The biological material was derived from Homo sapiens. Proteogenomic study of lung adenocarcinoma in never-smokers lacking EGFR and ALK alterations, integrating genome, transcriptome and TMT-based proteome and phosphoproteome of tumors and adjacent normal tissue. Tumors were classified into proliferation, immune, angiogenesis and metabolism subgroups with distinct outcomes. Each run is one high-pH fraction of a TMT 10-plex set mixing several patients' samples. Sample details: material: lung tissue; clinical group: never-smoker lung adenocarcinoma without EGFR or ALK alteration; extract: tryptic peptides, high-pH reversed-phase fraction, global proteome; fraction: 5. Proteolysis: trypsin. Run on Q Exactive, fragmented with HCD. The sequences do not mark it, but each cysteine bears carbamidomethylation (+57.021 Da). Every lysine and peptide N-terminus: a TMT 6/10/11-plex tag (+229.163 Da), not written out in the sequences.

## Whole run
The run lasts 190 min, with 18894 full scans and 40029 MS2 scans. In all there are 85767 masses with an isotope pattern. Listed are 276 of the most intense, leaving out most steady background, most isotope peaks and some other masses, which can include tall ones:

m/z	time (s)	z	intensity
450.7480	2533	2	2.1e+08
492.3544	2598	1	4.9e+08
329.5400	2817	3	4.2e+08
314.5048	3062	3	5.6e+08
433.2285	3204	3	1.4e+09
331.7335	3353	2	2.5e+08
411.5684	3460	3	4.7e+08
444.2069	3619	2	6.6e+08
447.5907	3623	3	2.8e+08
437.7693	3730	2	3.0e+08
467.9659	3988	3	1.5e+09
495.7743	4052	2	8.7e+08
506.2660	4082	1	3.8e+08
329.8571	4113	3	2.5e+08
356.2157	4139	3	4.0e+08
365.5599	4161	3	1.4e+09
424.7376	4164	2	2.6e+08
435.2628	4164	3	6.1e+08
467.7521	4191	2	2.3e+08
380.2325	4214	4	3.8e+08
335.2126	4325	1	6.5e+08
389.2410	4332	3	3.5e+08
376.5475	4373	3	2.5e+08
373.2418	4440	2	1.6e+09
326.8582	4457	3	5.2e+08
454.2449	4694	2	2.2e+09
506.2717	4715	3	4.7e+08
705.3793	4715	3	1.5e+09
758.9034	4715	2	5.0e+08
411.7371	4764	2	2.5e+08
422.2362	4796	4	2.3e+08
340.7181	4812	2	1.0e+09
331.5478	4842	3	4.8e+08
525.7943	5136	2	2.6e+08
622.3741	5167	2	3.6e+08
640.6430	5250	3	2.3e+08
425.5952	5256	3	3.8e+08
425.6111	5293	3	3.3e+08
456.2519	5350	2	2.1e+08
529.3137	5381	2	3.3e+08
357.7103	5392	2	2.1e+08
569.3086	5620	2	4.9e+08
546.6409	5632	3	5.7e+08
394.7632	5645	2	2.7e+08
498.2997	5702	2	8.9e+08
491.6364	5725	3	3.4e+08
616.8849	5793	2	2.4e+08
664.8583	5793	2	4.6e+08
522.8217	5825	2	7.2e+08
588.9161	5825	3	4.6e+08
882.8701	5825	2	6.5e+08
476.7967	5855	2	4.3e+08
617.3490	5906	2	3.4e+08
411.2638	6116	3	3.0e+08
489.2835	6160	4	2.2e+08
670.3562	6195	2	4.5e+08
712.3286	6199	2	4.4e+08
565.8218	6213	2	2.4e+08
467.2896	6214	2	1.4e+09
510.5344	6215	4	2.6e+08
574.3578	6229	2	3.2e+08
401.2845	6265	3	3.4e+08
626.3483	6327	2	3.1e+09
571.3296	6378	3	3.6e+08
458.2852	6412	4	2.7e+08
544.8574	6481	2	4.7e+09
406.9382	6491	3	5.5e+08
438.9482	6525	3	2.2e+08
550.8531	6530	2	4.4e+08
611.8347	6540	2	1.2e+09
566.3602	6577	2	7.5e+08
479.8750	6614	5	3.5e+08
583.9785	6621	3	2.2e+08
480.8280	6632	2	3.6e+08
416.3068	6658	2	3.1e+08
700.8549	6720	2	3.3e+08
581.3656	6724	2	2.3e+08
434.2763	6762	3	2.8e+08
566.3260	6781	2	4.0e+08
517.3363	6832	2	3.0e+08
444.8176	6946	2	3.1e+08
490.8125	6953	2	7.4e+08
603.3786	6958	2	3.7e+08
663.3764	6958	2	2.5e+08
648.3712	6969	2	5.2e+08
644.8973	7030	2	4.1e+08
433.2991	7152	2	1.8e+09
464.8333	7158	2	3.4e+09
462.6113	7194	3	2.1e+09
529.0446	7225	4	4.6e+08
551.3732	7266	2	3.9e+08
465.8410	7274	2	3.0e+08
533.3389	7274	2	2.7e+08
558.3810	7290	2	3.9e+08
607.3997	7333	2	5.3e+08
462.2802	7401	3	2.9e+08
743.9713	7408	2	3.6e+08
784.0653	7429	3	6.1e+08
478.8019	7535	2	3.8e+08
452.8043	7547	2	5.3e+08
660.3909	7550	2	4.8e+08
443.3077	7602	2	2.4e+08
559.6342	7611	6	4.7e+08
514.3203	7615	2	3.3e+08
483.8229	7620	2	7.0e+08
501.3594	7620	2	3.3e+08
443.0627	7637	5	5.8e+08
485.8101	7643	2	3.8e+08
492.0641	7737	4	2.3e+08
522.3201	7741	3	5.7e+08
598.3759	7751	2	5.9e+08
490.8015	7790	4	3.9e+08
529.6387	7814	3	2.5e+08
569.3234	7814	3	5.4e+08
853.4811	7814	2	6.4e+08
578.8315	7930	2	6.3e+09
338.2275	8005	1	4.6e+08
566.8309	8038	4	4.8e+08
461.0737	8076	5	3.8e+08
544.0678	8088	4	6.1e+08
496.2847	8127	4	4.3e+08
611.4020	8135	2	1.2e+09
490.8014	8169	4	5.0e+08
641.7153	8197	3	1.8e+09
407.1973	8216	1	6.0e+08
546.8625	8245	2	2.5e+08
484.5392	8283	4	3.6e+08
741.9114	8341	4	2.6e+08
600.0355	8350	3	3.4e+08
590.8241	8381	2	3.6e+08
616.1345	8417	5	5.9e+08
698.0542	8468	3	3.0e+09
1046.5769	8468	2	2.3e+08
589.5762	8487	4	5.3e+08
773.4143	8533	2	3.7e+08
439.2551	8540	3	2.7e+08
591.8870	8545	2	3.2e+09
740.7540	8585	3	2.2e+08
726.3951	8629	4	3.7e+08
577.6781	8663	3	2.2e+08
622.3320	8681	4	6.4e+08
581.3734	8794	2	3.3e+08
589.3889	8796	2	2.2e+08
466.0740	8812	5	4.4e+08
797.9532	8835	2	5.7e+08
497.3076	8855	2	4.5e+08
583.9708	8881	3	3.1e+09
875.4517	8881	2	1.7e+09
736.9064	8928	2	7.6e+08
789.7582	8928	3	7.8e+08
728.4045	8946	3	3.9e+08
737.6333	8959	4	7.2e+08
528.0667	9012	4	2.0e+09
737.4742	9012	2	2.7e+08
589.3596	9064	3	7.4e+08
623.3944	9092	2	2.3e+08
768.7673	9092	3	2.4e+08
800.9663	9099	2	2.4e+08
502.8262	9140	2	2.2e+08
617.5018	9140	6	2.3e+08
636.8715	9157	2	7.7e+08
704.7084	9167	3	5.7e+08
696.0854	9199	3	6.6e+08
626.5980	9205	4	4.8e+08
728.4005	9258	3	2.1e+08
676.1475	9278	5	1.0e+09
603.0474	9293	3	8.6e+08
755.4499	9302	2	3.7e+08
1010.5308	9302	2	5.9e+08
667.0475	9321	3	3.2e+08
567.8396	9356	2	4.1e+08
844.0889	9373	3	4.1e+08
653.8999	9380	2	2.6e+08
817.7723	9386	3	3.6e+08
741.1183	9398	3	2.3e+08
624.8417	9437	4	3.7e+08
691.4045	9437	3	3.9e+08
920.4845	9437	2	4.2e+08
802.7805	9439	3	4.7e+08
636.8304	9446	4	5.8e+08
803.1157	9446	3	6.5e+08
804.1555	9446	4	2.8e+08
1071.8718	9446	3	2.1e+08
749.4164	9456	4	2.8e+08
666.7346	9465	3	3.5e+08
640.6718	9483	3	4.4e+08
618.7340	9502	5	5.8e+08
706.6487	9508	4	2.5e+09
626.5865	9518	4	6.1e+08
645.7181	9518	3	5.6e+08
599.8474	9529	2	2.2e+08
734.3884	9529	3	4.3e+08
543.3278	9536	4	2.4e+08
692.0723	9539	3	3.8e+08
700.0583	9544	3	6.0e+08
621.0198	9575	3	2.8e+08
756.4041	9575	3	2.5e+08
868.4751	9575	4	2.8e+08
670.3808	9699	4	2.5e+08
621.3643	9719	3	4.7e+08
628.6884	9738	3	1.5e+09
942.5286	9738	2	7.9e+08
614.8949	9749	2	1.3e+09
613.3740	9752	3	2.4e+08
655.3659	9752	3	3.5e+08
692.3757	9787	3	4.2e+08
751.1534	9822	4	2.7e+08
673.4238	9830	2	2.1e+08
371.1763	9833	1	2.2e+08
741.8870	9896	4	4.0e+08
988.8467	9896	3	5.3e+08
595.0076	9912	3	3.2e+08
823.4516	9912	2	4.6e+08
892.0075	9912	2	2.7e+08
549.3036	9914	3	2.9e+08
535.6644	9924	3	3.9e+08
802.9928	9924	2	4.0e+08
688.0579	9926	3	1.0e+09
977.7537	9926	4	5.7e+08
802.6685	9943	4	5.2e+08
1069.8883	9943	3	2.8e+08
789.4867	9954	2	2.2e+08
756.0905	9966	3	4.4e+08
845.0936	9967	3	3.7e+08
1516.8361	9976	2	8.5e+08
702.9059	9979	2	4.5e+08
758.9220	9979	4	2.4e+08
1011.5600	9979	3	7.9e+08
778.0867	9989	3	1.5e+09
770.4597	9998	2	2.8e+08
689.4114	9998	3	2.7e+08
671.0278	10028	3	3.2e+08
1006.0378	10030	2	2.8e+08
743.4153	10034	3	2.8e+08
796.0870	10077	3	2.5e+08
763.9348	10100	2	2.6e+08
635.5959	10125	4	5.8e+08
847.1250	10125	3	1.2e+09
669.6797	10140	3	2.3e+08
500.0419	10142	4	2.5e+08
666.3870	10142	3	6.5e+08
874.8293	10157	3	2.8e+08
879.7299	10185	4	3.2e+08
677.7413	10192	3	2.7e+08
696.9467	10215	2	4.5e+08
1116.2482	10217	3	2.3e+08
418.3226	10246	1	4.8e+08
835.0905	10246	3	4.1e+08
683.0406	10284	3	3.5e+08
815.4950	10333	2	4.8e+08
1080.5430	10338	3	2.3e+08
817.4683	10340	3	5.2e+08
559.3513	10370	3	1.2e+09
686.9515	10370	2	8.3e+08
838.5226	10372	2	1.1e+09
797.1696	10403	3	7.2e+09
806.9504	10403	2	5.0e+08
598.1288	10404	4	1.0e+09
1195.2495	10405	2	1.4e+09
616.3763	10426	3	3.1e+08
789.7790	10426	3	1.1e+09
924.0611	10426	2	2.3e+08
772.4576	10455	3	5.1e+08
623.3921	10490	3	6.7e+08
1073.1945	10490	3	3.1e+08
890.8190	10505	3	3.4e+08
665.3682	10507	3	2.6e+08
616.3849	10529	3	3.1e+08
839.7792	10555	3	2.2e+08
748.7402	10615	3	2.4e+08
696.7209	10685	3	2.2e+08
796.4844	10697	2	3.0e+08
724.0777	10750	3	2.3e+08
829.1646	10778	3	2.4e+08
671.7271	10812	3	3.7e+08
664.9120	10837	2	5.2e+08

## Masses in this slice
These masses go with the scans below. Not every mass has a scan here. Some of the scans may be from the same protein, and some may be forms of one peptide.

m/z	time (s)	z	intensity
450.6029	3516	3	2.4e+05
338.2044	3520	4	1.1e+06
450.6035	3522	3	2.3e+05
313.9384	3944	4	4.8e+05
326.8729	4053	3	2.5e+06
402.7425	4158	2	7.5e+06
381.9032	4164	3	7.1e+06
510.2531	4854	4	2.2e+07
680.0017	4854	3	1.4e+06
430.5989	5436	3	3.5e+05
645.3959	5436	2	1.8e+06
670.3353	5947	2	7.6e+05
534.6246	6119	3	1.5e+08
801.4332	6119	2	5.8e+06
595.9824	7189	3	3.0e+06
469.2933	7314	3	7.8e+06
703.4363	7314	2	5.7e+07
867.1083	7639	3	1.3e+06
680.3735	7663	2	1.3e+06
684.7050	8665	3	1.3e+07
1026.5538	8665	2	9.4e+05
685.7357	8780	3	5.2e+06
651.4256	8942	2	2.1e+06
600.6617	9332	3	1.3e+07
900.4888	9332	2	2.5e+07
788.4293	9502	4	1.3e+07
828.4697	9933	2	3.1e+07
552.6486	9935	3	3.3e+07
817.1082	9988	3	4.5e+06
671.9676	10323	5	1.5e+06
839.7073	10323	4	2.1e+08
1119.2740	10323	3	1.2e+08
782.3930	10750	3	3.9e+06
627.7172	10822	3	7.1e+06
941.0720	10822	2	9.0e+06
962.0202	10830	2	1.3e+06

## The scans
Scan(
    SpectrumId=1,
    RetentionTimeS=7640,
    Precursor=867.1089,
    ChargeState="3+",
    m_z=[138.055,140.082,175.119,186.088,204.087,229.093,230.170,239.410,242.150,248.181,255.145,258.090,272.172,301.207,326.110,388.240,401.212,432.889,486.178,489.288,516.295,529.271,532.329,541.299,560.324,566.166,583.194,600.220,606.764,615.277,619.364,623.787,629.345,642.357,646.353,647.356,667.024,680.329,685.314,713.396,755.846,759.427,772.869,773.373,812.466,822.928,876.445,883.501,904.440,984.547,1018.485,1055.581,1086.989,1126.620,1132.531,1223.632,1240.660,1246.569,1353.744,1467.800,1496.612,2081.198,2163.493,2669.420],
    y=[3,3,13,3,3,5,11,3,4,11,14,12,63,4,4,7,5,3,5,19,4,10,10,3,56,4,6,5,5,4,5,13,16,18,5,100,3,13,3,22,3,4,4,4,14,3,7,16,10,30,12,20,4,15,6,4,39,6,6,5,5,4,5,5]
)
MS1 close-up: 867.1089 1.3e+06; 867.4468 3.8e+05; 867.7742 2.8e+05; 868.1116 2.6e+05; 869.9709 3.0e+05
Marked peaks: y(1) +R at 175.119; y(2) +P at 272.172; y(3) +E at 401.212; y(4) +Q at 529.271; y(5) +L at 642.357; y(6) +A at 713.396; y(7) +V at 812.466; y(8) +A at 883.501; y(9) +T at 984.547; y(10) +A at 1055.581; y(11) +A at 1126.620; y(12) +N at 1240.660; y(13) +I at 1353.744; y(14) +N at 1467.800; b(1) +A at 301.207; b(2) +S at 388.240; b(3) +T at 489.288; b(4) +A at 560.324; b(5) +S at 647.356; b(7) +PC at 904.440; b(8) +N at 1018.485; b(9) +N at 1132.531; b(10) +N at 1246.569; y(2)-NH3 at 255.145; y(12)-NH3 at 1223.632; b(5)-H2O at 629.345; a(4) at 532.329; a(5) at 619.364; a(7) at 876.445; internal-NA at 186.088; internal-NN at 229.093; internal-LQ at 242.150; internal-PC at 258.090; internal-PCNN at 486.178; internal-PCNNN at 600.220; intact tag at 230.170
Possible identities:
- ASTASPCNNNINAATAVALQEPR: 99%

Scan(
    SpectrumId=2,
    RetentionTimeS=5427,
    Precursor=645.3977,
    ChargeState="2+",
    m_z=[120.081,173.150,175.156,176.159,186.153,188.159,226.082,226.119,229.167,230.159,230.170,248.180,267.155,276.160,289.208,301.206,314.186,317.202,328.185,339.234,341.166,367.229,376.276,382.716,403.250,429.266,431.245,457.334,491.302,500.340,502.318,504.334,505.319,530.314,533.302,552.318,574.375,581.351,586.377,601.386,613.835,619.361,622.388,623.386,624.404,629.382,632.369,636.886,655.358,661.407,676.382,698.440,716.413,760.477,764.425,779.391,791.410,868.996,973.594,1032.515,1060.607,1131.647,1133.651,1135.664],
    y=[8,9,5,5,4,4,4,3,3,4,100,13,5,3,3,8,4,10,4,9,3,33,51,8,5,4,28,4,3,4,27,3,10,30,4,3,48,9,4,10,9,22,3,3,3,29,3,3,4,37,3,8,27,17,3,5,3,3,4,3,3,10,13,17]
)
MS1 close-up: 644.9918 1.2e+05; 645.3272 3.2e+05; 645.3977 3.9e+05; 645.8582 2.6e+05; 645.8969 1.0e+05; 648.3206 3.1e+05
Marked peaks: y(1) +K at 376.276; y(3) +PT at 574.375; y(4) +S at 661.407; y(5) +V at 760.477; y(7) +NV at 973.594; b(1) +S at 317.202; b(2) +N at 431.245; b(3) +V at 530.314; b(4) +V at 629.382; b(5) +S at 716.413; a(1) at 289.208; a(2) at 403.250; a(3) at 502.318; a(4) at 601.386; parent-NH3^2+ at 636.886; intact tag at 230.170
Possible identities:
- SNVVSPTK: 95%

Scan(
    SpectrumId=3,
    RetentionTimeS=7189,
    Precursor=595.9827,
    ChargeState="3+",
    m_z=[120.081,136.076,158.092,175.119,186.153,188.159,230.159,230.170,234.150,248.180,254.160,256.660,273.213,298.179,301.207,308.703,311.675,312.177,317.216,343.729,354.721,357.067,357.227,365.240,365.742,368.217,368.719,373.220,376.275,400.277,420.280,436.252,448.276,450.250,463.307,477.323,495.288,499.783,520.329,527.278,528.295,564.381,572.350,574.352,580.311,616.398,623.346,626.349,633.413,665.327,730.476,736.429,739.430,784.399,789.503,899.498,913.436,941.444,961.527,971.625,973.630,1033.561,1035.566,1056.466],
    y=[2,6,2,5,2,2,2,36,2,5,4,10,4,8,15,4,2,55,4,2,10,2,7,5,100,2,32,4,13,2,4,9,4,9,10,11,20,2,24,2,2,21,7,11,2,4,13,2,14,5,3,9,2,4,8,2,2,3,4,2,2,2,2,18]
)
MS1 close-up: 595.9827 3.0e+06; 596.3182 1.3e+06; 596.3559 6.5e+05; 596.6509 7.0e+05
Marked peaks: y(1) +K at 376.275; y(2) +T at 477.323; y(3)^2+ +R at 317.216; y(4) +P at 730.476; y(4)^2+ at 365.742; b(1) +A at 301.207; b(2) +F at 448.276; b(4) +CG at 665.327; b(6) +FE at 941.444; b(7) +D at 1056.466; y(2)-H2O^2+ at 230.159; y(3)-NH3 at 616.398; y(3)-NH3^2+ at 308.703; y(4)-NH3^2+ at 357.227; a(1) at 273.213; a(2) at 420.280; a(3) at 580.311; Imm-F at 120.081; intact tag at 230.170
Possible identities:
- AFCGFEDPRTK: 99%
Likely co-fragmented peptide: QHQLYVGVLGSK, 3+, precursor 596.36. Ions: y(2) at 463.307; b(2) at 495.288; y(3) at 520.329; b(3) at 623.346; y(4) at 633.413; b(4) at 736.429; y(6) at 789.503; b(5) at 899.498

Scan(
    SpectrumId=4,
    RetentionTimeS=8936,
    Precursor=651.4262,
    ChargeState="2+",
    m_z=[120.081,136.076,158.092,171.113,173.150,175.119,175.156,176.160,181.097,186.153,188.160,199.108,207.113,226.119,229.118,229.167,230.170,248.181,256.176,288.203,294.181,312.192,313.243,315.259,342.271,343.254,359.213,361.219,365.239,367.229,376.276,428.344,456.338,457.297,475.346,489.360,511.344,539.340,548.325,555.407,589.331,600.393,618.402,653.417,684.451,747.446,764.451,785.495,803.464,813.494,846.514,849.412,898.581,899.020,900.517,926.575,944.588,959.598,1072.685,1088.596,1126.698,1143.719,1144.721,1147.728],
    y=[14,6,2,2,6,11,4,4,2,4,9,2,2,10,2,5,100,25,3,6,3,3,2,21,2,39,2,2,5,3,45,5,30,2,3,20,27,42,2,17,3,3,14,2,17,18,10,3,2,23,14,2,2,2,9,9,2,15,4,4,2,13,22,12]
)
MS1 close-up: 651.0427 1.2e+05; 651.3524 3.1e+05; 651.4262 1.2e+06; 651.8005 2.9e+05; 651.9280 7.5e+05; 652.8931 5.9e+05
Marked peaks: y(1) +K at 376.276; y(2) +I at 489.360; y(3) +E at 618.402; y(4) +E at 747.446; y(5) +V at 846.514; y(6) +L at 959.598; b(1) +L at 343.254; b(2) +L at 456.338; b(3) +V at 555.407; b(4) +E at 684.451; b(5) +E at 813.494; b(6) +I at 926.575; y(3)-H2O at 600.393; a(1) at 315.259; a(2) at 428.344; a(5) at 785.495; a(6) at 898.581; internal-VE at 229.118; intact tag at 230.170
Possible identities:
- LLVEEIK: 50%
- LLVEELK: 50%

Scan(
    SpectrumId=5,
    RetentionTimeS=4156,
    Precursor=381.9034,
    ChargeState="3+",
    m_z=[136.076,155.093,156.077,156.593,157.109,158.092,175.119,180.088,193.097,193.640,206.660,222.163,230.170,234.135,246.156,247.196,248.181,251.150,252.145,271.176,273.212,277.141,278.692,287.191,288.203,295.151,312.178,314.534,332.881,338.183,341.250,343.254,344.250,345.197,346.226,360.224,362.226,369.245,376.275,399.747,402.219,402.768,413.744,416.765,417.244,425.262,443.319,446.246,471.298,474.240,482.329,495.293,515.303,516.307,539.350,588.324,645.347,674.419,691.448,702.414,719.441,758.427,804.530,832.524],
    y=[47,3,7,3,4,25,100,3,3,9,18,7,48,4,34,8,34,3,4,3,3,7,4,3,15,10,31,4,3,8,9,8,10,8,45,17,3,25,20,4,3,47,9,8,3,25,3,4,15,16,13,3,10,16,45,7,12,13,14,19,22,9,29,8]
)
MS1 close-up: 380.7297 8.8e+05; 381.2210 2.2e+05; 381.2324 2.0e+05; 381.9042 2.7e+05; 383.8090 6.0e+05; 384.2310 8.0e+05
Marked peaks: y(1) +R at 175.119; y(2) +H at 312.178; y(2)^2+ at 156.593; y(3) +I at 425.262; y(4) +Y at 588.324; y(5) +G at 645.347; y(6) +L at 758.427; b(1)^2+ +R at 193.640; b(3)^2+ +LG at 278.692; b(4) +Y at 719.441; b(4)^2+ at 360.224; b(5) +I at 832.524; b(5)^2+ at 416.765; y(1)-H2O at 157.109; y(1)-NH3 at 158.092; y(2)-NH3 at 295.151; b(2)-NH3 at 482.329; b(3)-NH3 at 539.350; b(4)-NH3 at 702.414; a(4) at 691.448; a(5) at 804.530; internal-IH at 251.150; Imm-Y at 136.076; intact tag at 230.170
Possible identities:
- RLGYIHR: 99%

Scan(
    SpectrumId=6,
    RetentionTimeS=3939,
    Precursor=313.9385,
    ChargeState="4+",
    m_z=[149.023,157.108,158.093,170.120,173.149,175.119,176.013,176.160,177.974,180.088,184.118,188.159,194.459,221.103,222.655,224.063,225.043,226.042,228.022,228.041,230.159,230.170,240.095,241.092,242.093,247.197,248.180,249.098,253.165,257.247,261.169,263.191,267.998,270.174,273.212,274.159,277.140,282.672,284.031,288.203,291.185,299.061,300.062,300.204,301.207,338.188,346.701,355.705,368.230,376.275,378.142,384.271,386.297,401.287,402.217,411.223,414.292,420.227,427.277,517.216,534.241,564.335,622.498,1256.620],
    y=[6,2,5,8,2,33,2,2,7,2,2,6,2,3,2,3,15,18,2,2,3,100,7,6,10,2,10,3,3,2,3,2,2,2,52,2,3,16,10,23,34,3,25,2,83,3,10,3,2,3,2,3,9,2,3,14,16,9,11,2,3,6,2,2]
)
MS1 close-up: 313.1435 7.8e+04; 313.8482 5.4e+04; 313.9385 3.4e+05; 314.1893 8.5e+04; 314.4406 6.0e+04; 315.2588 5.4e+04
Marked peaks: y(1) +R at 175.119; y(2) +L at 288.203; y(3)^2+ +R at 222.655; y(4)^2+ +H at 291.185; y(4)^3+ at 194.459; y(5)^2+ +E at 355.705; y(6)^2+ +E at 420.227; b(1) +A at 301.207; b(2) +L at 414.292; y(1)-H2O at 157.108; y(1)-NH3 at 158.093; y(3)-NH3 at 427.277; y(4)-NH3 at 564.335; y(4)-NH3^2+ at 282.672; y(5)-H2O^2+ at 346.701; y(6)-H2O^2+ at 411.223; a(1) at 273.212; a(2) at 386.297; intact tag at 230.170
Possible identities:
- ALEEHRLR: 99%

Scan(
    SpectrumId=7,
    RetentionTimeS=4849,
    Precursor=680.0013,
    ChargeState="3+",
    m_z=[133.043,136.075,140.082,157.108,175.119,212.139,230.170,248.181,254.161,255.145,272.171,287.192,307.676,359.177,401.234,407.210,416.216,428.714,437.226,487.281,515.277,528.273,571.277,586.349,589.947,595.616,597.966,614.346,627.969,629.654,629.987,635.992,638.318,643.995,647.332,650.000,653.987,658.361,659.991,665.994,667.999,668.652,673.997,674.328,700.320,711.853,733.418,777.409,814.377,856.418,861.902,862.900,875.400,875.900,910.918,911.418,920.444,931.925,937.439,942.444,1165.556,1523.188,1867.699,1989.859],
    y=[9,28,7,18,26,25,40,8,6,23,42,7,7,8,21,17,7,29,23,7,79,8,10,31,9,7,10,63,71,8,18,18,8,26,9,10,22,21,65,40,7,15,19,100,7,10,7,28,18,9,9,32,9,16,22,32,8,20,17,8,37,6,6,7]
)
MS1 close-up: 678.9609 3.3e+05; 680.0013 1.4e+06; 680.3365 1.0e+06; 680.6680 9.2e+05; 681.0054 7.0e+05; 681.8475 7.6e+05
Marked peaks: y(1) +R at 175.119; y(2) +P at 272.171; y(5)^2+ +ECR at 359.177; y(6)^2+ +R at 437.226; b(1) +G at 287.192; b(2) +N at 401.234; b(3) +N at 515.277; b(4) +V at 614.346; b(5) +Y at 777.409; b(6) +C at 937.439; b(8) +LD at 1165.556; y(1)-H2O at 157.108; y(2)-H2O at 254.161; y(2)-NH3 at 255.145; y(4)-NH3 at 571.277; y(5)-NH3 at 700.320; y(6)-NH3 at 856.418; y(6)-NH3^2+ at 428.714; b(12)-NH3^2+ at 875.400; a(3) at 487.281; a(4) at 586.349; parent-H2O^3+ at 673.997; parent-NH3^3+ at 674.328; Imm-C(cam) at 133.043; Imm-Y at 136.075; intact tag at 230.170; b(12)-NH3^2+ isotope at 875.900
Possible identities:
- GNNVYCLDRECRPR: 99%

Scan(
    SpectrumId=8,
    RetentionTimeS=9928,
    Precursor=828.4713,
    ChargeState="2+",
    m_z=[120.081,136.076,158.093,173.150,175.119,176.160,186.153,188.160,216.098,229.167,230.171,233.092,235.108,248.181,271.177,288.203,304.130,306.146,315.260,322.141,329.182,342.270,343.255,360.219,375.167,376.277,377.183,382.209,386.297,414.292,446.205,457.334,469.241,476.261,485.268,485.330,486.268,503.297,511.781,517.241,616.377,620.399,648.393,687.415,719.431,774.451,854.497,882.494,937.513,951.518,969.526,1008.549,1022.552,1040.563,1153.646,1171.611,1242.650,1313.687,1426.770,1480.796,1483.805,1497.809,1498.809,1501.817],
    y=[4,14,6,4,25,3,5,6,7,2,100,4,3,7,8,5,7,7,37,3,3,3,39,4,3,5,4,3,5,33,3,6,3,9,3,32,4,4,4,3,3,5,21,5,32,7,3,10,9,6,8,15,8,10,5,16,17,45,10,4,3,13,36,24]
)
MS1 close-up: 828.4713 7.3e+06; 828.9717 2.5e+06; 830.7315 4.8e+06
Marked peaks: y(1) +R at 175.119; y(2) +I at 288.203; y(4) +SQ at 503.297; y(5) +L at 616.377; y(6) +A at 687.415; y(7) +S at 774.451; y(8) +Y at 937.513; y(9) +A at 1008.549; y(10) +Y at 1171.611; y(11) +A at 1242.650; y(12) +A at 1313.687; b(1) +I at 343.255; b(2) +A at 414.292; b(3) +A at 485.330; b(4) +Y at 648.393; b(5) +A at 719.431; b(6) +Y at 882.494; b(7) +S at 969.526; b(8) +A at 1040.563; b(9) +L at 1153.646; y(1)-NH3 at 158.093; y(2)-NH3 at 271.177; y(4)-NH3 at 486.268; b(7)-H2O at 951.518; b(8)-H2O at 1022.552; a(1) at 315.260; a(2) at 386.297; a(3) at 457.334; a(4) at 620.399; a(6) at 854.497; internal-SQ at 216.098; internal-AY at 235.108; internal-AYS-H2O at 304.130; internal-AAY at 306.146; internal-AYS at 322.141; internal-LSQ at 329.182; internal-AAYA at 377.183; Imm-Y at 136.076; intact tag at 230.171
Possible identities:
- IAAYAYSALSQIR: 99%

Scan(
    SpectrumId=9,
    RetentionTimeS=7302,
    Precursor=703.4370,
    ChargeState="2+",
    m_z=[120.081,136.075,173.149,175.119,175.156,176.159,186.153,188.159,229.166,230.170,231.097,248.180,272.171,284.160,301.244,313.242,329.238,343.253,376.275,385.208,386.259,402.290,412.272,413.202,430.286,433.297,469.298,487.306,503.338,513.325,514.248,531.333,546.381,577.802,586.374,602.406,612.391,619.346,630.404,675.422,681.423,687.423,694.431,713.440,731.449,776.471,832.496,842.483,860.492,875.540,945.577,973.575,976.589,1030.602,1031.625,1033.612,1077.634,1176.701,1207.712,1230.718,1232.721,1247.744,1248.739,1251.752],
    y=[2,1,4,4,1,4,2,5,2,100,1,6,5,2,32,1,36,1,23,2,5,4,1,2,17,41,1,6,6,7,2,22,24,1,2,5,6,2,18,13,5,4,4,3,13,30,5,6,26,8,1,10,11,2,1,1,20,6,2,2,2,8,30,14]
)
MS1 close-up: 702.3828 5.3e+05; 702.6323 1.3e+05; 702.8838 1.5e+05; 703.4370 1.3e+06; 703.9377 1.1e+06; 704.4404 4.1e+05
Marked peaks: y(1) +K at 376.275; y(2) +G at 433.297; y(3) +I at 546.381; y(4) +E at 675.422; y(5) +T at 776.471; y(6) +V at 875.540; y(7) +T at 976.589; y(8) +T at 1077.634; b(1) +V at 329.238; b(2) +T at 430.286; b(3) +T at 531.333; b(4) +V at 630.404; b(5) +T at 731.449; b(6) +E at 860.492; b(7) +I at 973.575; b(8) +G at 1030.602; b(2)-H2O at 412.272; b(3)-H2O at 513.325; b(4)-H2O at 612.391; b(5)-H2O at 713.440; b(6)-H2O at 842.483; a(1) at 301.244; a(2) at 402.290; a(3) at 503.338; a(4) at 602.406; a(6) at 832.496; a(7) at 945.577; parent-H2O^2+ at 694.431; internal-TE at 231.097; intact tag at 230.170
Possible identities:
- VTTVTEIGK: 99%

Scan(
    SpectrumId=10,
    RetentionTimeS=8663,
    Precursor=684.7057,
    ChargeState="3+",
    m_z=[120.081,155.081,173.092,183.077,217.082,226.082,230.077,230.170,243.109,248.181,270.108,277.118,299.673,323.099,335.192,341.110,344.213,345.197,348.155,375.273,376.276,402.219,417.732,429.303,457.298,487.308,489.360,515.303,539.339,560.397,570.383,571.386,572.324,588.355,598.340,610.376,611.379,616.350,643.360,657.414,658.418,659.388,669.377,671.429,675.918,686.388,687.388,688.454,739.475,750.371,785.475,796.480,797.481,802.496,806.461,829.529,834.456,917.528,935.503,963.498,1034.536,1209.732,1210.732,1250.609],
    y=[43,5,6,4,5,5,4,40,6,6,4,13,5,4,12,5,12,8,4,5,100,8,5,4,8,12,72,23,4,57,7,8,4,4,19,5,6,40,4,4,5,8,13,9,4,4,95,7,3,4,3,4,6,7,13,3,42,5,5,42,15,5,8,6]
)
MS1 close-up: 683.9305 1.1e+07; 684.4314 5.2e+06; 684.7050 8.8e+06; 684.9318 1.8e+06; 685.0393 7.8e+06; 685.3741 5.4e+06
Marked peaks: y(1) +K at 376.276; y(2) +I at 489.360; y(3) +A at 560.397; y(4) +Q at 688.454; y(5) +N at 802.496; y(6) +D at 917.528; b(1) +D at 345.197; b(2) +G at 402.219; b(3) +L at 515.303; b(4) +T at 616.350; b(5) +A at 687.388; b(6) +F at 834.456; b(7) +E at 963.498; b(8) +A at 1034.536; b(10) +TD at 1250.609; y(4)-NH3 at 671.429; y(5)-NH3 at 785.475; b(4)-H2O at 598.340; b(5)-H2O at 669.377; a(3) at 487.308; a(4) at 588.355; a(5) at 659.388; a(6) at 806.461; a(7) at 935.503; internal-TA-H2O at 155.081; internal-TA at 173.092; internal-TD at 217.082; internal-DN at 230.077; internal-NQ at 243.109; internal-FE at 277.118; internal-AFE at 348.155; Imm-F at 120.081; intact tag at 230.170
Possible identities:
- DGLTAFEATDNQAIK: 99%

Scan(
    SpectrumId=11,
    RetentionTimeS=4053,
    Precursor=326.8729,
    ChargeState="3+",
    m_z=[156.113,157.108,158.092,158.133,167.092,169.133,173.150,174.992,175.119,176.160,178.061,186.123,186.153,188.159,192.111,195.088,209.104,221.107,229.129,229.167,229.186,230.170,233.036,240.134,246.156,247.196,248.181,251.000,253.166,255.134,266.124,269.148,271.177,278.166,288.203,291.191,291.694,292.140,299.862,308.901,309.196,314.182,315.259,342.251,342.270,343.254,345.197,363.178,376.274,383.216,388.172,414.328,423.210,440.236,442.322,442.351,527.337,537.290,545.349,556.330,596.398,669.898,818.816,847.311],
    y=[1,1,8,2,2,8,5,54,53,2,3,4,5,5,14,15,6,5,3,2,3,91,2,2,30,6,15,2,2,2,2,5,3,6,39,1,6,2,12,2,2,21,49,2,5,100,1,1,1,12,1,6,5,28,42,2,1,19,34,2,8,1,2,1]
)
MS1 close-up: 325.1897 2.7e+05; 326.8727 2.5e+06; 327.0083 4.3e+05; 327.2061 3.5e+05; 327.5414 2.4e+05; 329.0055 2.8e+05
Marked peaks: y(1) +R at 175.119; y(2) +A at 246.156; y(3) +H at 383.216; y(3)^2+ at 192.111; y(4) +G at 440.236; y(5) +P at 537.290; y(5)^2+ at 269.148; b(1) +I at 343.254; b(2) +V at 442.322; b(4) +PG at 596.398; y(1)-H2O at 157.108; y(1)-NH3 at 158.092; y(2)-NH3 at 229.129; y(4)-NH3 at 423.210; a(1) at 315.259; a(2) at 414.328; internal-GH-CO at 167.092; internal-GH at 195.088; internal-HA at 209.104; internal-GHA at 266.124; internal-PGH at 292.140; internal-PGHA at 363.178; intact tag at 230.170
Possible identities:
- IVPGHAR: 99%

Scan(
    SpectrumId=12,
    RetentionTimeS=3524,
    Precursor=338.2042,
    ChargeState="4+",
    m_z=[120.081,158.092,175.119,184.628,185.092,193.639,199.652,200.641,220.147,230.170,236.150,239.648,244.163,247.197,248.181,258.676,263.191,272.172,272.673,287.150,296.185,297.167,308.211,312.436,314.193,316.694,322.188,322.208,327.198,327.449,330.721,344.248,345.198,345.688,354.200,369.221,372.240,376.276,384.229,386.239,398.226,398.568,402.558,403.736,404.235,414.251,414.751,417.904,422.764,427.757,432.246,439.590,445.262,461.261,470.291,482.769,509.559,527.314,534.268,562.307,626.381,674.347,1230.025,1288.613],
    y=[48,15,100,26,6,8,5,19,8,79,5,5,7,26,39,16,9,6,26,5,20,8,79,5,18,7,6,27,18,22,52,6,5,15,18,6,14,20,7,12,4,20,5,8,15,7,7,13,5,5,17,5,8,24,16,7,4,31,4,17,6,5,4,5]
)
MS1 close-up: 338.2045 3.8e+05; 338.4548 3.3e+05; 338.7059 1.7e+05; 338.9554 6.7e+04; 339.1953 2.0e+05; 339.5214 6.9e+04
Marked peaks: y(1) +R at 175.119; y(3)^2+ +FR at 239.648; y(5)^2+ +QT at 354.200; y(6)^2+ +V at 403.736; y(7)^2+ +G at 432.246; y(8)^2+ +T at 482.769; b(1)^2+ +R at 193.639; b(2)^2+ +T at 244.163; b(3)^2+ +G at 272.673; b(4)^2+ +V at 322.208; b(5)^2+ +Q at 386.239; y(1)-NH3 at 158.092; y(2)-NH3 at 314.193; y(3)-NH3 at 461.261; y(4)-NH3 at 562.307; y(5)-H2O^2+ at 345.198; y(5)-NH3^2+ at 345.688; b(2)-NH3 at 470.291; b(3)-NH3 at 527.314; b(4)-NH3 at 626.381; b(6)-H2O^2+ at 427.757; Imm-F at 120.081; intact tag at 230.170
Possible identities:
- RTGVQTFRR: 99%

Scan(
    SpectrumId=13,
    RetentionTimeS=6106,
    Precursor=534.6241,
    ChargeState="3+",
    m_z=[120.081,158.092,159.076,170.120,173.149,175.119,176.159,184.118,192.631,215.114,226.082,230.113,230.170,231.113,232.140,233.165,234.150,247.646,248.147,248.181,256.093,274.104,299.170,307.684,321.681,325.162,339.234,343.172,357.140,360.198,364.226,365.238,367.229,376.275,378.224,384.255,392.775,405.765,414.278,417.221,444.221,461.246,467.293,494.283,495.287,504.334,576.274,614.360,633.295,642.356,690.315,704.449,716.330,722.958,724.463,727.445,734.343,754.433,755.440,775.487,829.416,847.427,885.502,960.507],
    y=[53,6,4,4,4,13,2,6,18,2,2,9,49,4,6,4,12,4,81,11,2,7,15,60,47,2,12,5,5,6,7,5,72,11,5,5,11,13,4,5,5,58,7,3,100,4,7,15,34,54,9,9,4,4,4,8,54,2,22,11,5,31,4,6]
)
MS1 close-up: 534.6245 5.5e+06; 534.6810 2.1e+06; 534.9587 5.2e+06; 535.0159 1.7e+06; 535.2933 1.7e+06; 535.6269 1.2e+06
Marked peaks: y(1) +R at 175.119; y(2) +G at 232.140; y(3) +Q at 360.198; y(4) +T at 461.246; y(5) +D at 576.274; y(6) +G at 633.295; y(7) +T at 734.343; y(8) +L at 847.427; y(9) +L at 960.507; b(1) +H at 367.229; b(1)^2+ at 184.118; b(2) +Q at 495.287; b(2)^2+ at 248.147; b(3) +F at 642.356; b(3)^2+ at 321.681; b(4) +L at 755.440; b(4)^2+ at 378.224; y(1)-NH3 at 158.092; y(2)-NH3 at 215.114; y(3)-NH3 at 343.172; y(4)-NH3 at 444.221; y(7)-H2O at 716.330; y(8)-H2O at 829.416; a(1) at 339.234; a(2) at 467.293; a(3) at 614.360; a(4) at 727.445; internal-TG at 159.076; internal-TQ at 230.113; internal-TGD-H2O at 256.093; internal-TGD at 274.104; Imm-F at 120.081; intact tag at 230.170
Possible identities:
- HQFLLTGDTQGR: 99%

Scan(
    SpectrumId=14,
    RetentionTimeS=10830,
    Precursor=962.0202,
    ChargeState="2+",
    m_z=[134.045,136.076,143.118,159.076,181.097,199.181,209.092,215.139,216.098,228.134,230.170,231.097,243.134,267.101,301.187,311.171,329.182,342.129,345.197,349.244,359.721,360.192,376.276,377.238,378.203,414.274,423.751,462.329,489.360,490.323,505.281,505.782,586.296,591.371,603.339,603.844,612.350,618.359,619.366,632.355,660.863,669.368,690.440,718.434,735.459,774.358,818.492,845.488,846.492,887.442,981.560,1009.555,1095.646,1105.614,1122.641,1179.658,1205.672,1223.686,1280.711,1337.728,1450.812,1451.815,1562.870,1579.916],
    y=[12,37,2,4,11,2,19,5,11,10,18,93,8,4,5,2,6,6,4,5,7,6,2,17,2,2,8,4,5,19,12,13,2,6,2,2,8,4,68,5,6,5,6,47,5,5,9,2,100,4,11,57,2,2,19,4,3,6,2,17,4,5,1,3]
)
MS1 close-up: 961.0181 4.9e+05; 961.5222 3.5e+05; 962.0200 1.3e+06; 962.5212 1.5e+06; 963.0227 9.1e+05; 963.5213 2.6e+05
Marked peaks: y(1) +D at 134.045; y(2) +P at 231.097; b(1) +F at 377.238; b(2) +L at 490.323; b(3) +E at 619.366; b(4) +V at 718.434; b(5) +Q at 846.492; b(6) +Y at 1009.555; b(7) +L at 1122.641; b(8) +T at 1223.686; b(9) +G at 1280.711; b(10) +G at 1337.728; b(11) +L at 1450.812; y(3)-H2O at 342.129; b(7)-NH3 at 1105.614; b(8)-H2O at 1205.672; a(1) at 349.244; a(2) at 462.329; a(3) at 591.371; a(4) at 690.440; a(5) at 818.492; a(6) at 981.560; internal-TG at 159.076; internal-LT at 215.139; internal-TGG at 216.098; internal-VQ at 228.134; internal-LE at 243.134; internal-LTGG at 329.182; internal-YLT-H2O at 360.192; internal-YLT at 378.203; Imm-Y at 136.076; intact tag at 230.170; b(11) isotope at 1451.815
Possible identities:
- FLEVQYLTGGLIEPD: 99%

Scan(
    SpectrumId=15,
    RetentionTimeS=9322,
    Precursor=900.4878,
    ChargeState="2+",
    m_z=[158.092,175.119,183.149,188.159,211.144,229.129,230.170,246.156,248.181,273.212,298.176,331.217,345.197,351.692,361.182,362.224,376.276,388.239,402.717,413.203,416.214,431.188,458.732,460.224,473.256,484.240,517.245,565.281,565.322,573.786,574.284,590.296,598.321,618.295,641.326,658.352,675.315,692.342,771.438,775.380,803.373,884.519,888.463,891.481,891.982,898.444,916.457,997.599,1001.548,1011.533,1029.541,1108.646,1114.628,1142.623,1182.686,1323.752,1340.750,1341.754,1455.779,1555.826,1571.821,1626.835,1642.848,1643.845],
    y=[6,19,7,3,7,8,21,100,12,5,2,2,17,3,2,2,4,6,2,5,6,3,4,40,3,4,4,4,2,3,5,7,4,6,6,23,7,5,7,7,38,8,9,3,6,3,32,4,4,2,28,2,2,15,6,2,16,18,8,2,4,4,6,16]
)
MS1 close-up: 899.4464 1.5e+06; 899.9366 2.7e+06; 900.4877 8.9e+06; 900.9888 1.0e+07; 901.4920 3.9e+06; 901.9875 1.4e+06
Marked peaks: y(1) +R at 175.119; y(2) +A at 246.156; y(3) +D at 361.182; y(6) +PLS at 658.352; y(7) +L at 771.438; y(8) +L at 884.519; y(9) +L at 997.599; y(11) +GQ at 1182.686; y(13) +GT at 1340.750; y(14) +D at 1455.779; b(1) +D at 345.197; b(2) +D at 460.224; b(3) +G at 517.245; b(4) +T at 618.295; b(5) +G at 675.315; b(6) +Q at 803.373; b(7) +L at 916.457; b(8) +L at 1029.541; b(9) +L at 1142.623; y(1)-NH3 at 158.092; y(2)-NH3 at 229.129; y(4)-NH3 at 431.188; y(6)-NH3 at 641.326; b(7)-H2O at 898.444; b(8)-H2O at 1011.533; a(4) at 590.296; a(6) at 775.380; a(7) at 888.463; a(8) at 1001.548; a(9) at 1114.628; parent-H2O^2+ at 891.481; parent-NH3^2+ at 891.982; internal-LP-CO at 183.149; internal-LP at 211.144; internal-PLS at 298.176; internal-PLSD at 413.203; internal-PLSDA at 484.240; intact tag at 230.170; y(13) isotope at 1341.754
Possible identities:
- DDGTGQLLLPLSDAR: 99%

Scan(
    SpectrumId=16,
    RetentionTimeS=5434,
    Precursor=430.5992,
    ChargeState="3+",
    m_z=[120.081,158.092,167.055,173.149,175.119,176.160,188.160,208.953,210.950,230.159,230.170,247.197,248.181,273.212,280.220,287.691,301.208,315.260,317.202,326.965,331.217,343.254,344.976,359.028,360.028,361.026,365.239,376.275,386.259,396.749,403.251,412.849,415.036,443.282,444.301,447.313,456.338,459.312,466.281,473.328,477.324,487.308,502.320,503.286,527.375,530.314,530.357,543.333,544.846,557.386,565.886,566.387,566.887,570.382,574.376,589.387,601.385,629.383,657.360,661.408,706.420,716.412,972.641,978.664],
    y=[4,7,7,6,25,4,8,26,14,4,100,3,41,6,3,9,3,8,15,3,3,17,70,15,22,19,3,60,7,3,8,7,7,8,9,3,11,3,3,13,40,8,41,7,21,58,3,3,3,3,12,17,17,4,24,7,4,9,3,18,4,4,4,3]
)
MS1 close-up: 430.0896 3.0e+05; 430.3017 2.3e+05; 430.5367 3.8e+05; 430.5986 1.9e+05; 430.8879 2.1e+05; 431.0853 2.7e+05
The same neutral mass as scan 2, at another charge and at about the same time. Shared peaks include scan 2's b(1), b(3), b(4), b(5), y(1), y(3) and y(4).
Marked peaks: y(1) +K at 376.275; y(2) +T at 477.324; y(3) +P at 574.376; y(3)^2+ at 287.691; y(4) +S at 661.408; b(1) +S at 317.202; b(3) +NV at 530.314; b(4) +V at 629.383; b(5) +S at 716.412; y(2)-H2O at 459.312; y(2)-H2O^2+ at 230.159; a(2) at 403.251; a(3) at 502.320; a(4) at 601.385; intact tag at 230.170
Possible identities:
- SNVVSPTK: 98%

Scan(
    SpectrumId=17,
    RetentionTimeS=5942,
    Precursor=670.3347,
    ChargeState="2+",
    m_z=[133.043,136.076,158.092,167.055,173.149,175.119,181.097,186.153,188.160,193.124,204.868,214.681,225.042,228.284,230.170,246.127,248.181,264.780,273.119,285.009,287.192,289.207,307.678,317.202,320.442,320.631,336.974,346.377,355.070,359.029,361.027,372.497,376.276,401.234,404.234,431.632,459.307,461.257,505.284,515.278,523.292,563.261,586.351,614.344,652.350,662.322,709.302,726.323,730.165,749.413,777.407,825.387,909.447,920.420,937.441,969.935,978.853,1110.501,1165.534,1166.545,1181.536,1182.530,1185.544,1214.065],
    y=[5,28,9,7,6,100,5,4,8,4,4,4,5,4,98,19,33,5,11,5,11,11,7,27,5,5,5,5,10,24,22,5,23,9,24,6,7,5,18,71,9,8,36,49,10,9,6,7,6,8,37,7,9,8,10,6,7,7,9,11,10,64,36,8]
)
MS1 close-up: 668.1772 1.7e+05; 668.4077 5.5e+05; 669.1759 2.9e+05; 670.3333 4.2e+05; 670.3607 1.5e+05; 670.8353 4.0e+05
Against scan 7, this peptide measures about 698.33 Da lighter. Shared peaks include scan 7's b(1), b(2), b(3), b(4), b(5), b(6) and y(1).
Marked peaks: y(1) +R at 175.119; y(4) +CLD at 563.261; y(5) +Y at 726.323; y(6) +V at 825.387; b(1) +G at 287.192; b(2) +N at 401.234; b(3) +N at 515.278; b(4) +V at 614.344; b(5) +Y at 777.407; b(6) +C at 937.441; y(1)-NH3 at 158.092; y(2)-NH3 at 273.119; y(5)-NH3 at 709.302; b(6)-NH3 at 920.420; a(4) at 586.351; a(5) at 749.413; a(6) at 909.447; Imm-C(cam) at 133.043; Imm-Y at 136.076; intact tag at 230.170
Possible identities:
- GNNVYCLDR: 99%

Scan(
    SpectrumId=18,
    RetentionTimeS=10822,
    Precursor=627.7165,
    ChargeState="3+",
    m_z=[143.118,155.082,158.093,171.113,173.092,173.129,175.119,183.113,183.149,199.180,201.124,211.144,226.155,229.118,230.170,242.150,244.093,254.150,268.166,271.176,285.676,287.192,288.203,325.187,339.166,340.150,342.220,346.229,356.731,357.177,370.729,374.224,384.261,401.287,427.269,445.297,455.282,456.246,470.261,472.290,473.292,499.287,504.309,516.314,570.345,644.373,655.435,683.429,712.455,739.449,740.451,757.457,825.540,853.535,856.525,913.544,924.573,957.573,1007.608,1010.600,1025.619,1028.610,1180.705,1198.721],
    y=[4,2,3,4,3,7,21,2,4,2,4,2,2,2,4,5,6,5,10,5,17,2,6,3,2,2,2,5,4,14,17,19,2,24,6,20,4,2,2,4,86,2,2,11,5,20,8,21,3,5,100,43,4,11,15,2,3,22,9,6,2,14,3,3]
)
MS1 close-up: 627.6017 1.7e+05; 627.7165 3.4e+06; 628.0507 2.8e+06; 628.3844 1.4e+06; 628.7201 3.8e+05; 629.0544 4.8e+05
Marked peaks: y(1) +R at 175.119; y(2) +L at 288.203; y(3) +L at 401.287; y(4) +D at 516.314; y(5) +Q at 644.373; y(6) +L at 757.457; y(7) +V at 856.525; y(8) +T at 957.573; y(9) +A at 1028.610; y(11) +GL at 1198.721; b(1) +G at 287.192; b(2) +S at 374.224; b(3) +V at 473.292; b(4) +P at 570.345; b(5) +L at 683.429; b(6) +G at 740.451; b(7) +L at 853.535; b(8) +A at 924.573; b(9) +T at 1025.619; y(1)-NH3 at 158.093; y(2)-NH3 at 271.176; y(3)-NH3 at 384.261; y(4)-NH3 at 499.287; y(6)-H2O at 739.449; y(9)-H2O at 1010.600; y(11)-H2O at 1180.705; b(3)-H2O at 455.282; b(9)-H2O at 1007.608; a(2) at 346.229; a(3) at 445.297; a(5) at 655.435; a(6) at 712.455; a(7) at 825.540; internal-LG-CO at 143.118; internal-AT-H2O at 155.082; internal-LG at 171.113; internal-AT at 173.092; internal-TV-CO at 173.129; internal-TV-H2O at 183.113; internal-PL-CO at 183.149; internal-TV at 201.124; internal-PL at 211.144; internal-DL at 229.118; internal-LQ at 242.150; internal-QD at 244.093; internal-PLG at 268.166; internal-LQD at 357.177; internal-VLQD at 456.246; internal-LQDL at 470.261; intact tag at 230.170
Possible identities:
- GSVPLGLATVLQDLLR: 99%

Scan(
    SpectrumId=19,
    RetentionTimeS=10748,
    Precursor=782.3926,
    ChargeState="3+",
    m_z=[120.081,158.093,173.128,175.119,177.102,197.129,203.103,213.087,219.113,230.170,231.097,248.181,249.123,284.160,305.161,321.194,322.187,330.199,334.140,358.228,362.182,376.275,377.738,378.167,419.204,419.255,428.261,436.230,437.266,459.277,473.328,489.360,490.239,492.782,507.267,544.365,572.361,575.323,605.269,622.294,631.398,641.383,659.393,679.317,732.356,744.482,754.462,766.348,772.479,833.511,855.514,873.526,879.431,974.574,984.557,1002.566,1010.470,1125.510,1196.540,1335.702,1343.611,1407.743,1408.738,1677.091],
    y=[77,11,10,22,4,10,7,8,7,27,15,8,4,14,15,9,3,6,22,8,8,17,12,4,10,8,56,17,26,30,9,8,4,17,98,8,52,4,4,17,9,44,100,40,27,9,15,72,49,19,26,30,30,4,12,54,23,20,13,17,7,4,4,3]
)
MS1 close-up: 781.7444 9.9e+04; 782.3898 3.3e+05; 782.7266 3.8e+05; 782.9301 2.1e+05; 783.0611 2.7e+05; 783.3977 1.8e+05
Marked peaks: y(1) +R at 175.119; y(2) +F at 322.187; y(4) +GG at 436.230; y(5) +A at 507.267; y(6) +N(deam) at 622.294; y(7) +G at 679.317; y(8) +S at 766.348; y(9) +L at 879.431; y(10) +M at 1010.470; y(11) +D at 1125.510; y(12) +A at 1196.540; y(13) +F at 1343.611; b(2) +AG at 358.228; b(3) +T at 459.277; b(4) +L at 572.361; b(5) +S at 659.393; b(6) +I at 772.479; b(7) +T at 873.526; b(8) +E at 1002.566; b(11) +FAD at 1335.702; y(1)-NH3 at 158.093; y(2)-NH3 at 305.161; y(3)-NH3 at 362.182; y(4)-NH3 at 419.204; y(5)-NH3 at 490.239; y(6)-NH3 at 605.269; b(5)-H2O at 641.383; b(6)-H2O at 754.462; b(7)-H2O at 855.514; b(8)-H2O at 984.557; a(4) at 544.365; a(5) at 631.398; a(6) at 744.482; a(8) at 974.574; internal-TE-CO at 203.103; internal-TE-H2O at 213.087; internal-FA at 219.113; internal-TE at 231.097; internal-FAD at 334.140; internal-TEF at 378.167; Imm-F at 120.081; intact tag at 230.170
Possible identities:
- AGTLSITEFADMLSGN(deam)AGGFR: 99%

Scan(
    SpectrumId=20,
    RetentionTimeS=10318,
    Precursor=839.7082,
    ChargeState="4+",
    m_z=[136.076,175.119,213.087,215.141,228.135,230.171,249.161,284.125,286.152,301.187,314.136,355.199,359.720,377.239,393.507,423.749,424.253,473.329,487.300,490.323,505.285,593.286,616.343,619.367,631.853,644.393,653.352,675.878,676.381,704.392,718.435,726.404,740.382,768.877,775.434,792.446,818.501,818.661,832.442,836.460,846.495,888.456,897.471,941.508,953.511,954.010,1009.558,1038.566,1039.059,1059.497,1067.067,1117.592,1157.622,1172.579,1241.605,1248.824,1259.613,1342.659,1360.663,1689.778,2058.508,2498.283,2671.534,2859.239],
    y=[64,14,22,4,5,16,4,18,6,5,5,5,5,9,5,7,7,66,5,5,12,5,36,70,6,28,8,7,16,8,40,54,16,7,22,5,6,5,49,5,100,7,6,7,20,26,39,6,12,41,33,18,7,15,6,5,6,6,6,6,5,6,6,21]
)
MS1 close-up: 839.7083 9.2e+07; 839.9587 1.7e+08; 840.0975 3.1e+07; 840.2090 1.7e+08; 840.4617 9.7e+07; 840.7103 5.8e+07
Compared with scan 14, the neutral mass is about 1432.78 Da heavier. Recurring here: scan 14's b(1), b(2), b(3), b(4), b(5) and b(6).
Marked peaks: y(1) +R at 175.119; y(4) +ALQ at 487.300; y(5) +E at 616.343; y(8) +PLD at 941.508; y(12)^2+ at 675.878; y(13)^2+ +T at 726.404; y(15)^2+ +PD at 832.442; y(17)^2+ +IE at 953.511; y(19)^2+ +GL at 1038.566; y(20)^2+ +G at 1067.067; y(21)^2+ +T at 1117.592; b(1) +F at 377.239; b(2) +L at 490.323; b(3) +E at 619.367; b(4) +V at 718.435; b(5) +Q at 846.495; b(6) +Y at 1009.558; y(2)-NH3 at 286.152; y(16)-NH3^2+ at 888.456; a(5) at 818.501; internal-PD at 213.087; internal-LT at 215.141; internal-VQ at 228.135; internal-PDT at 314.136; Imm-Y at 136.076; intact tag at 230.171; y(17)^2+ isotope at 954.010; y(19)^2+ isotope at 1039.059
Possible identities:
- FLEVQYLTGGLIEPDTPGRVPLDEALQR: 99%

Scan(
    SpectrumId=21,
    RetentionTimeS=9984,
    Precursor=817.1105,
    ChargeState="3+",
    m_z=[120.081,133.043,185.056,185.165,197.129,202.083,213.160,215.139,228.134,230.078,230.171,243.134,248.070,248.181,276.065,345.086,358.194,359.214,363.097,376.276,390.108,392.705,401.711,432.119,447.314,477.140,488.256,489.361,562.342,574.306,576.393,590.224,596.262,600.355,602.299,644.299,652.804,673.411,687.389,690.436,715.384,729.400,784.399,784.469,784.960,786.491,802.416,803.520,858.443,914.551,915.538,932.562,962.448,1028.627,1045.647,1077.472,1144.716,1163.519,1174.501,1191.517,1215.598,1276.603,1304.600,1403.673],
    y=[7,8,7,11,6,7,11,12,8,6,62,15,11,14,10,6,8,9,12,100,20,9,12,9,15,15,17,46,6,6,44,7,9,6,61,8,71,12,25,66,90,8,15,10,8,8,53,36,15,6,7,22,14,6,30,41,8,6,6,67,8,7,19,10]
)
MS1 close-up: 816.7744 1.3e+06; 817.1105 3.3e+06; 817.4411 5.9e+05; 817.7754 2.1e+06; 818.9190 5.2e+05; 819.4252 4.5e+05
Marked peaks: y(1) +K at 376.276; y(2) +L at 489.361; y(3) +S at 576.393; y(4) +N at 690.436; y(5) +I at 803.520; y(6) +E at 932.562; y(7) +L at 1045.647; y(8) +V at 1144.716; b(1) +E at 359.214; b(2) +E at 488.256; b(3) +N at 602.299; b(4) +I at 715.384; b(5) +S at 802.416; b(6) +C at 962.448; b(7) +D at 1077.472; b(8) +N at 1191.517; b(9) +L at 1304.600; b(10) +V at 1403.673; y(4)-NH3 at 673.411; y(5)-NH3 at 786.491; y(6)-H2O at 914.551; y(6)-NH3 at 915.538; y(7)-NH3 at 1028.627; b(5)-H2O at 784.399; b(8)-NH3 at 1174.501; a(3) at 574.306; a(4) at 687.389; a(8) at 1163.519; a(9) at 1276.603; internal-LV-CO at 185.165; internal-NS at 202.083; internal-LV at 213.160; internal-LE-CO at 215.139; internal-NI at 228.134; internal-DN at 230.078; internal-LE at 243.134; internal-SC at 248.070; internal-CD at 276.065; internal-SCD-H2O at 345.086; internal-SCD at 363.097; internal-CDN at 390.108; internal-SCDN at 477.140; Imm-C(cam) at 133.043; intact tag at 230.171
Possible identities:
- EENISCDNLVLEINSLK with an M+1 precursor: 99%

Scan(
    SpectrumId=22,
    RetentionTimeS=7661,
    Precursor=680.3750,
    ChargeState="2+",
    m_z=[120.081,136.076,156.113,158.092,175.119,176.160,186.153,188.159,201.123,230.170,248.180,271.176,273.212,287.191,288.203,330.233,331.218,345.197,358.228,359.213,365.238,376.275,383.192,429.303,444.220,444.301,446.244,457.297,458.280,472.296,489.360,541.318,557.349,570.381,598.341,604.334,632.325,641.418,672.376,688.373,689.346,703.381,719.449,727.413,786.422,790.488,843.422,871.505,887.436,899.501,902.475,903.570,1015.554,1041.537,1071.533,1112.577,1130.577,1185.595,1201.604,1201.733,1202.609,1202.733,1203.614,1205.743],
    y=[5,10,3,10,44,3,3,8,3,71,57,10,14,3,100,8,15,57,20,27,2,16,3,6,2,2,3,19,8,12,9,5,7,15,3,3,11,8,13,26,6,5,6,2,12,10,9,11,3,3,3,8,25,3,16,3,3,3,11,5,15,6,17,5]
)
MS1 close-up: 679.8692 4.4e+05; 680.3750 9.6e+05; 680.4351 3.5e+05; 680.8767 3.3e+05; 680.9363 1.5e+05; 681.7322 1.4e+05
Marked peaks: y(1) +R at 175.119; y(6) at 688.373; y(8) +VD at 902.475; y(9) +L at 1015.554; b(1) +N(deam) at 345.197; b(2) +L at 458.280; b(3) +V at 557.349; b(4) +D at 672.376; b(5) +N at 786.422; b(6) +I at 899.501; y(1)-NH3 at 158.092; y(4)-NH3 at 444.220; a(6) at 871.505; intact tag at 230.170
Possible identities:
- N(deam)LVDNITGQR: 99%

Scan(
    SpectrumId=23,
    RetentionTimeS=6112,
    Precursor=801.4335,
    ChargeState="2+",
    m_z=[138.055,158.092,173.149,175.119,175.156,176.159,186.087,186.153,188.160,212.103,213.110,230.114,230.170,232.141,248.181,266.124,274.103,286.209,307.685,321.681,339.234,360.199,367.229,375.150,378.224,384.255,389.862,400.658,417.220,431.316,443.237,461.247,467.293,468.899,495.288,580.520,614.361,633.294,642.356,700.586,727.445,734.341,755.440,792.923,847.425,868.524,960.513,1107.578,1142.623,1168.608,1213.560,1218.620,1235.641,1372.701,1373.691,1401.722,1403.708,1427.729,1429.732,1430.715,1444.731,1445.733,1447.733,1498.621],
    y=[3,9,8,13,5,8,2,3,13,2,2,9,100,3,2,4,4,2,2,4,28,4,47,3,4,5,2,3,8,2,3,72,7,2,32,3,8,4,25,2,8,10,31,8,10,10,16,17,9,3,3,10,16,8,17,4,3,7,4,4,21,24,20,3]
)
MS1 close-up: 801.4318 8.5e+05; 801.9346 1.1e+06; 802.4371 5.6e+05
Same neutral mass as scan 13, at another charge and at about the same time. The peaks in common include that scan's y(1), y(2), y(3), y(4), y(6), y(7), y(8) and y(9).
Marked peaks: y(1) +R at 175.119; y(2) +G at 232.141; y(3) +Q at 360.199; y(4) +T at 461.247; y(6) +GD at 633.294; y(7) +T at 734.341; y(8) +L at 847.425; y(9) +L at 960.513; y(10) +F at 1107.578; y(11) +Q at 1235.641; b(1) +H at 367.229; b(2) +Q at 495.288; b(3) +F at 642.356; b(4) +L at 755.440; b(5) +L at 868.524; y(1)-NH3 at 158.092; y(4)-H2O at 443.237; y(11)-NH3 at 1218.620; a(1) at 339.234; a(2) at 467.293; a(3) at 614.361; a(4) at 727.445; parent-NH3^2+ at 792.923; internal-QG at 186.087; internal-TQ-H2O at 212.103; internal-TQ at 230.114; internal-TGD at 274.103; internal-TGDT at 375.150; intact tag at 230.170
Possible identities:
- HQFLLTGDTQGR: 99%

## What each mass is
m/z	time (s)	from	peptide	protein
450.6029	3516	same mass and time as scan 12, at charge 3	RTGVQTFRR	COPA
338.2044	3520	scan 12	RTGVQTFRR	COPA
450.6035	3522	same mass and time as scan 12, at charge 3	RTGVQTFRR	COPA
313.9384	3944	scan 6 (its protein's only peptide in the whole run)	ALEEHRLR	EIF2B5 (rests on one peptide)
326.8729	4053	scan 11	IVPGHAR	SEMA4C
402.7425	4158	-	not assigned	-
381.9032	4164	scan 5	RLGYIHR	DHX9
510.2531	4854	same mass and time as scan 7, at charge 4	GNNVYCLDRECRPR	COPA
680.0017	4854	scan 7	GNNVYCLDRECRPR	COPA
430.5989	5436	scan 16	SNVVSPTK	LARP4
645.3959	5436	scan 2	SNVVSPTK	LARP4
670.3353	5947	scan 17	GNNVYCLDR	COPA
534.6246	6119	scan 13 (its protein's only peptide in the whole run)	HQFLLTGDTQGR	A1BG (rests on one peptide)
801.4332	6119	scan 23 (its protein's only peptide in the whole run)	HQFLLTGDTQGR	A1BG (rests on one peptide)
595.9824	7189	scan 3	AFCGFEDPRTK	PLEC
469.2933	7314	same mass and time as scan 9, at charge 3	VTTVTEIGK	COPA
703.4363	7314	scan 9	VTTVTEIGK	COPA
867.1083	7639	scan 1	ASTASPCNNNINAATAVALQEPR	LARP4
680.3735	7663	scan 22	N(deam)LVDNITGQR	PLEC
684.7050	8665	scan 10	DGLTAFEATDNQAIK	MTPN
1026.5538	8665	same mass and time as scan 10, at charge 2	DGLTAFEATDNQAIK	MTPN
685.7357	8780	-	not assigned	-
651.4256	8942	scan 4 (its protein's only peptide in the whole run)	LLVEEIK (I or L uncertain)	NAA16 (or a close relative) (rests on one peptide)
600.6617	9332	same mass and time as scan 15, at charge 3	DDGTGQLLLPLSDAR	PLEC
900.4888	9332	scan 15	DDGTGQLLLPLSDAR	PLEC
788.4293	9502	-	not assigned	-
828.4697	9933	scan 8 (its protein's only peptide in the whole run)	IAAYAYSALSQIR	LAMTOR1 (rests on one peptide)
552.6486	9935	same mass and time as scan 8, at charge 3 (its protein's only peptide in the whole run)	IAAYAYSALSQIR	LAMTOR1 (rests on one peptide)
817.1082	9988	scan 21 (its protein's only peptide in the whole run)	EENISCDNLVLEINSLK with an M+1 precursor	EIF2B5 (rests on one peptide)
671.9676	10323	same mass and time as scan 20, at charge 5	FLEVQYLTGGLIEPDTPGRVPLDEALQR	PLEC
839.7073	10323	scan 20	FLEVQYLTGGLIEPDTPGRVPLDEALQR	PLEC
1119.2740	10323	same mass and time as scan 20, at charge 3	FLEVQYLTGGLIEPDTPGRVPLDEALQR	PLEC
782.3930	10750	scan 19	AGTLSITEFADMLSGN(deam)AGGFR	PLEC
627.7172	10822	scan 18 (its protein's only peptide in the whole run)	GSVPLGLATVLQDLLR	CHMP7 (rests on one peptide)
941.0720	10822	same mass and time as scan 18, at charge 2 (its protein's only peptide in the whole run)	GSVPLGLATVLQDLLR	CHMP7 (rests on one peptide)
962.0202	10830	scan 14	FLEVQYLTGGLIEPD	PLEC

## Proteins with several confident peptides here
- Scans 1, 2 and 16: 2 peptides of La-related protein 4 (LARP4, Q71RC2). These scans cover residues 593-615 and 643-650 of its 724 residues.
- Scans 3, 14, 15, 19, 20 and 22: 6 peptides of Plectin (PLEC, Q15149). These scans cover residues 4004-4018, 4361-4381, 4438-4447, 4492-4502 and 4524-4551 of its 4684 residues.
- Scans 6 and 21: 2 peptides of Translation initiation factor eIF2B subunit epsilon (EIF2B5, Q13144). These scans cover residues 164-171 and 566-582 of its 721 residues.
- Scans 7, 9, 12 and 17: 4 peptides of Coatomer subunit alpha (COPA, P53621). These scans cover residues 281-289, 575-588 and 1203-1211 of its 1224 residues.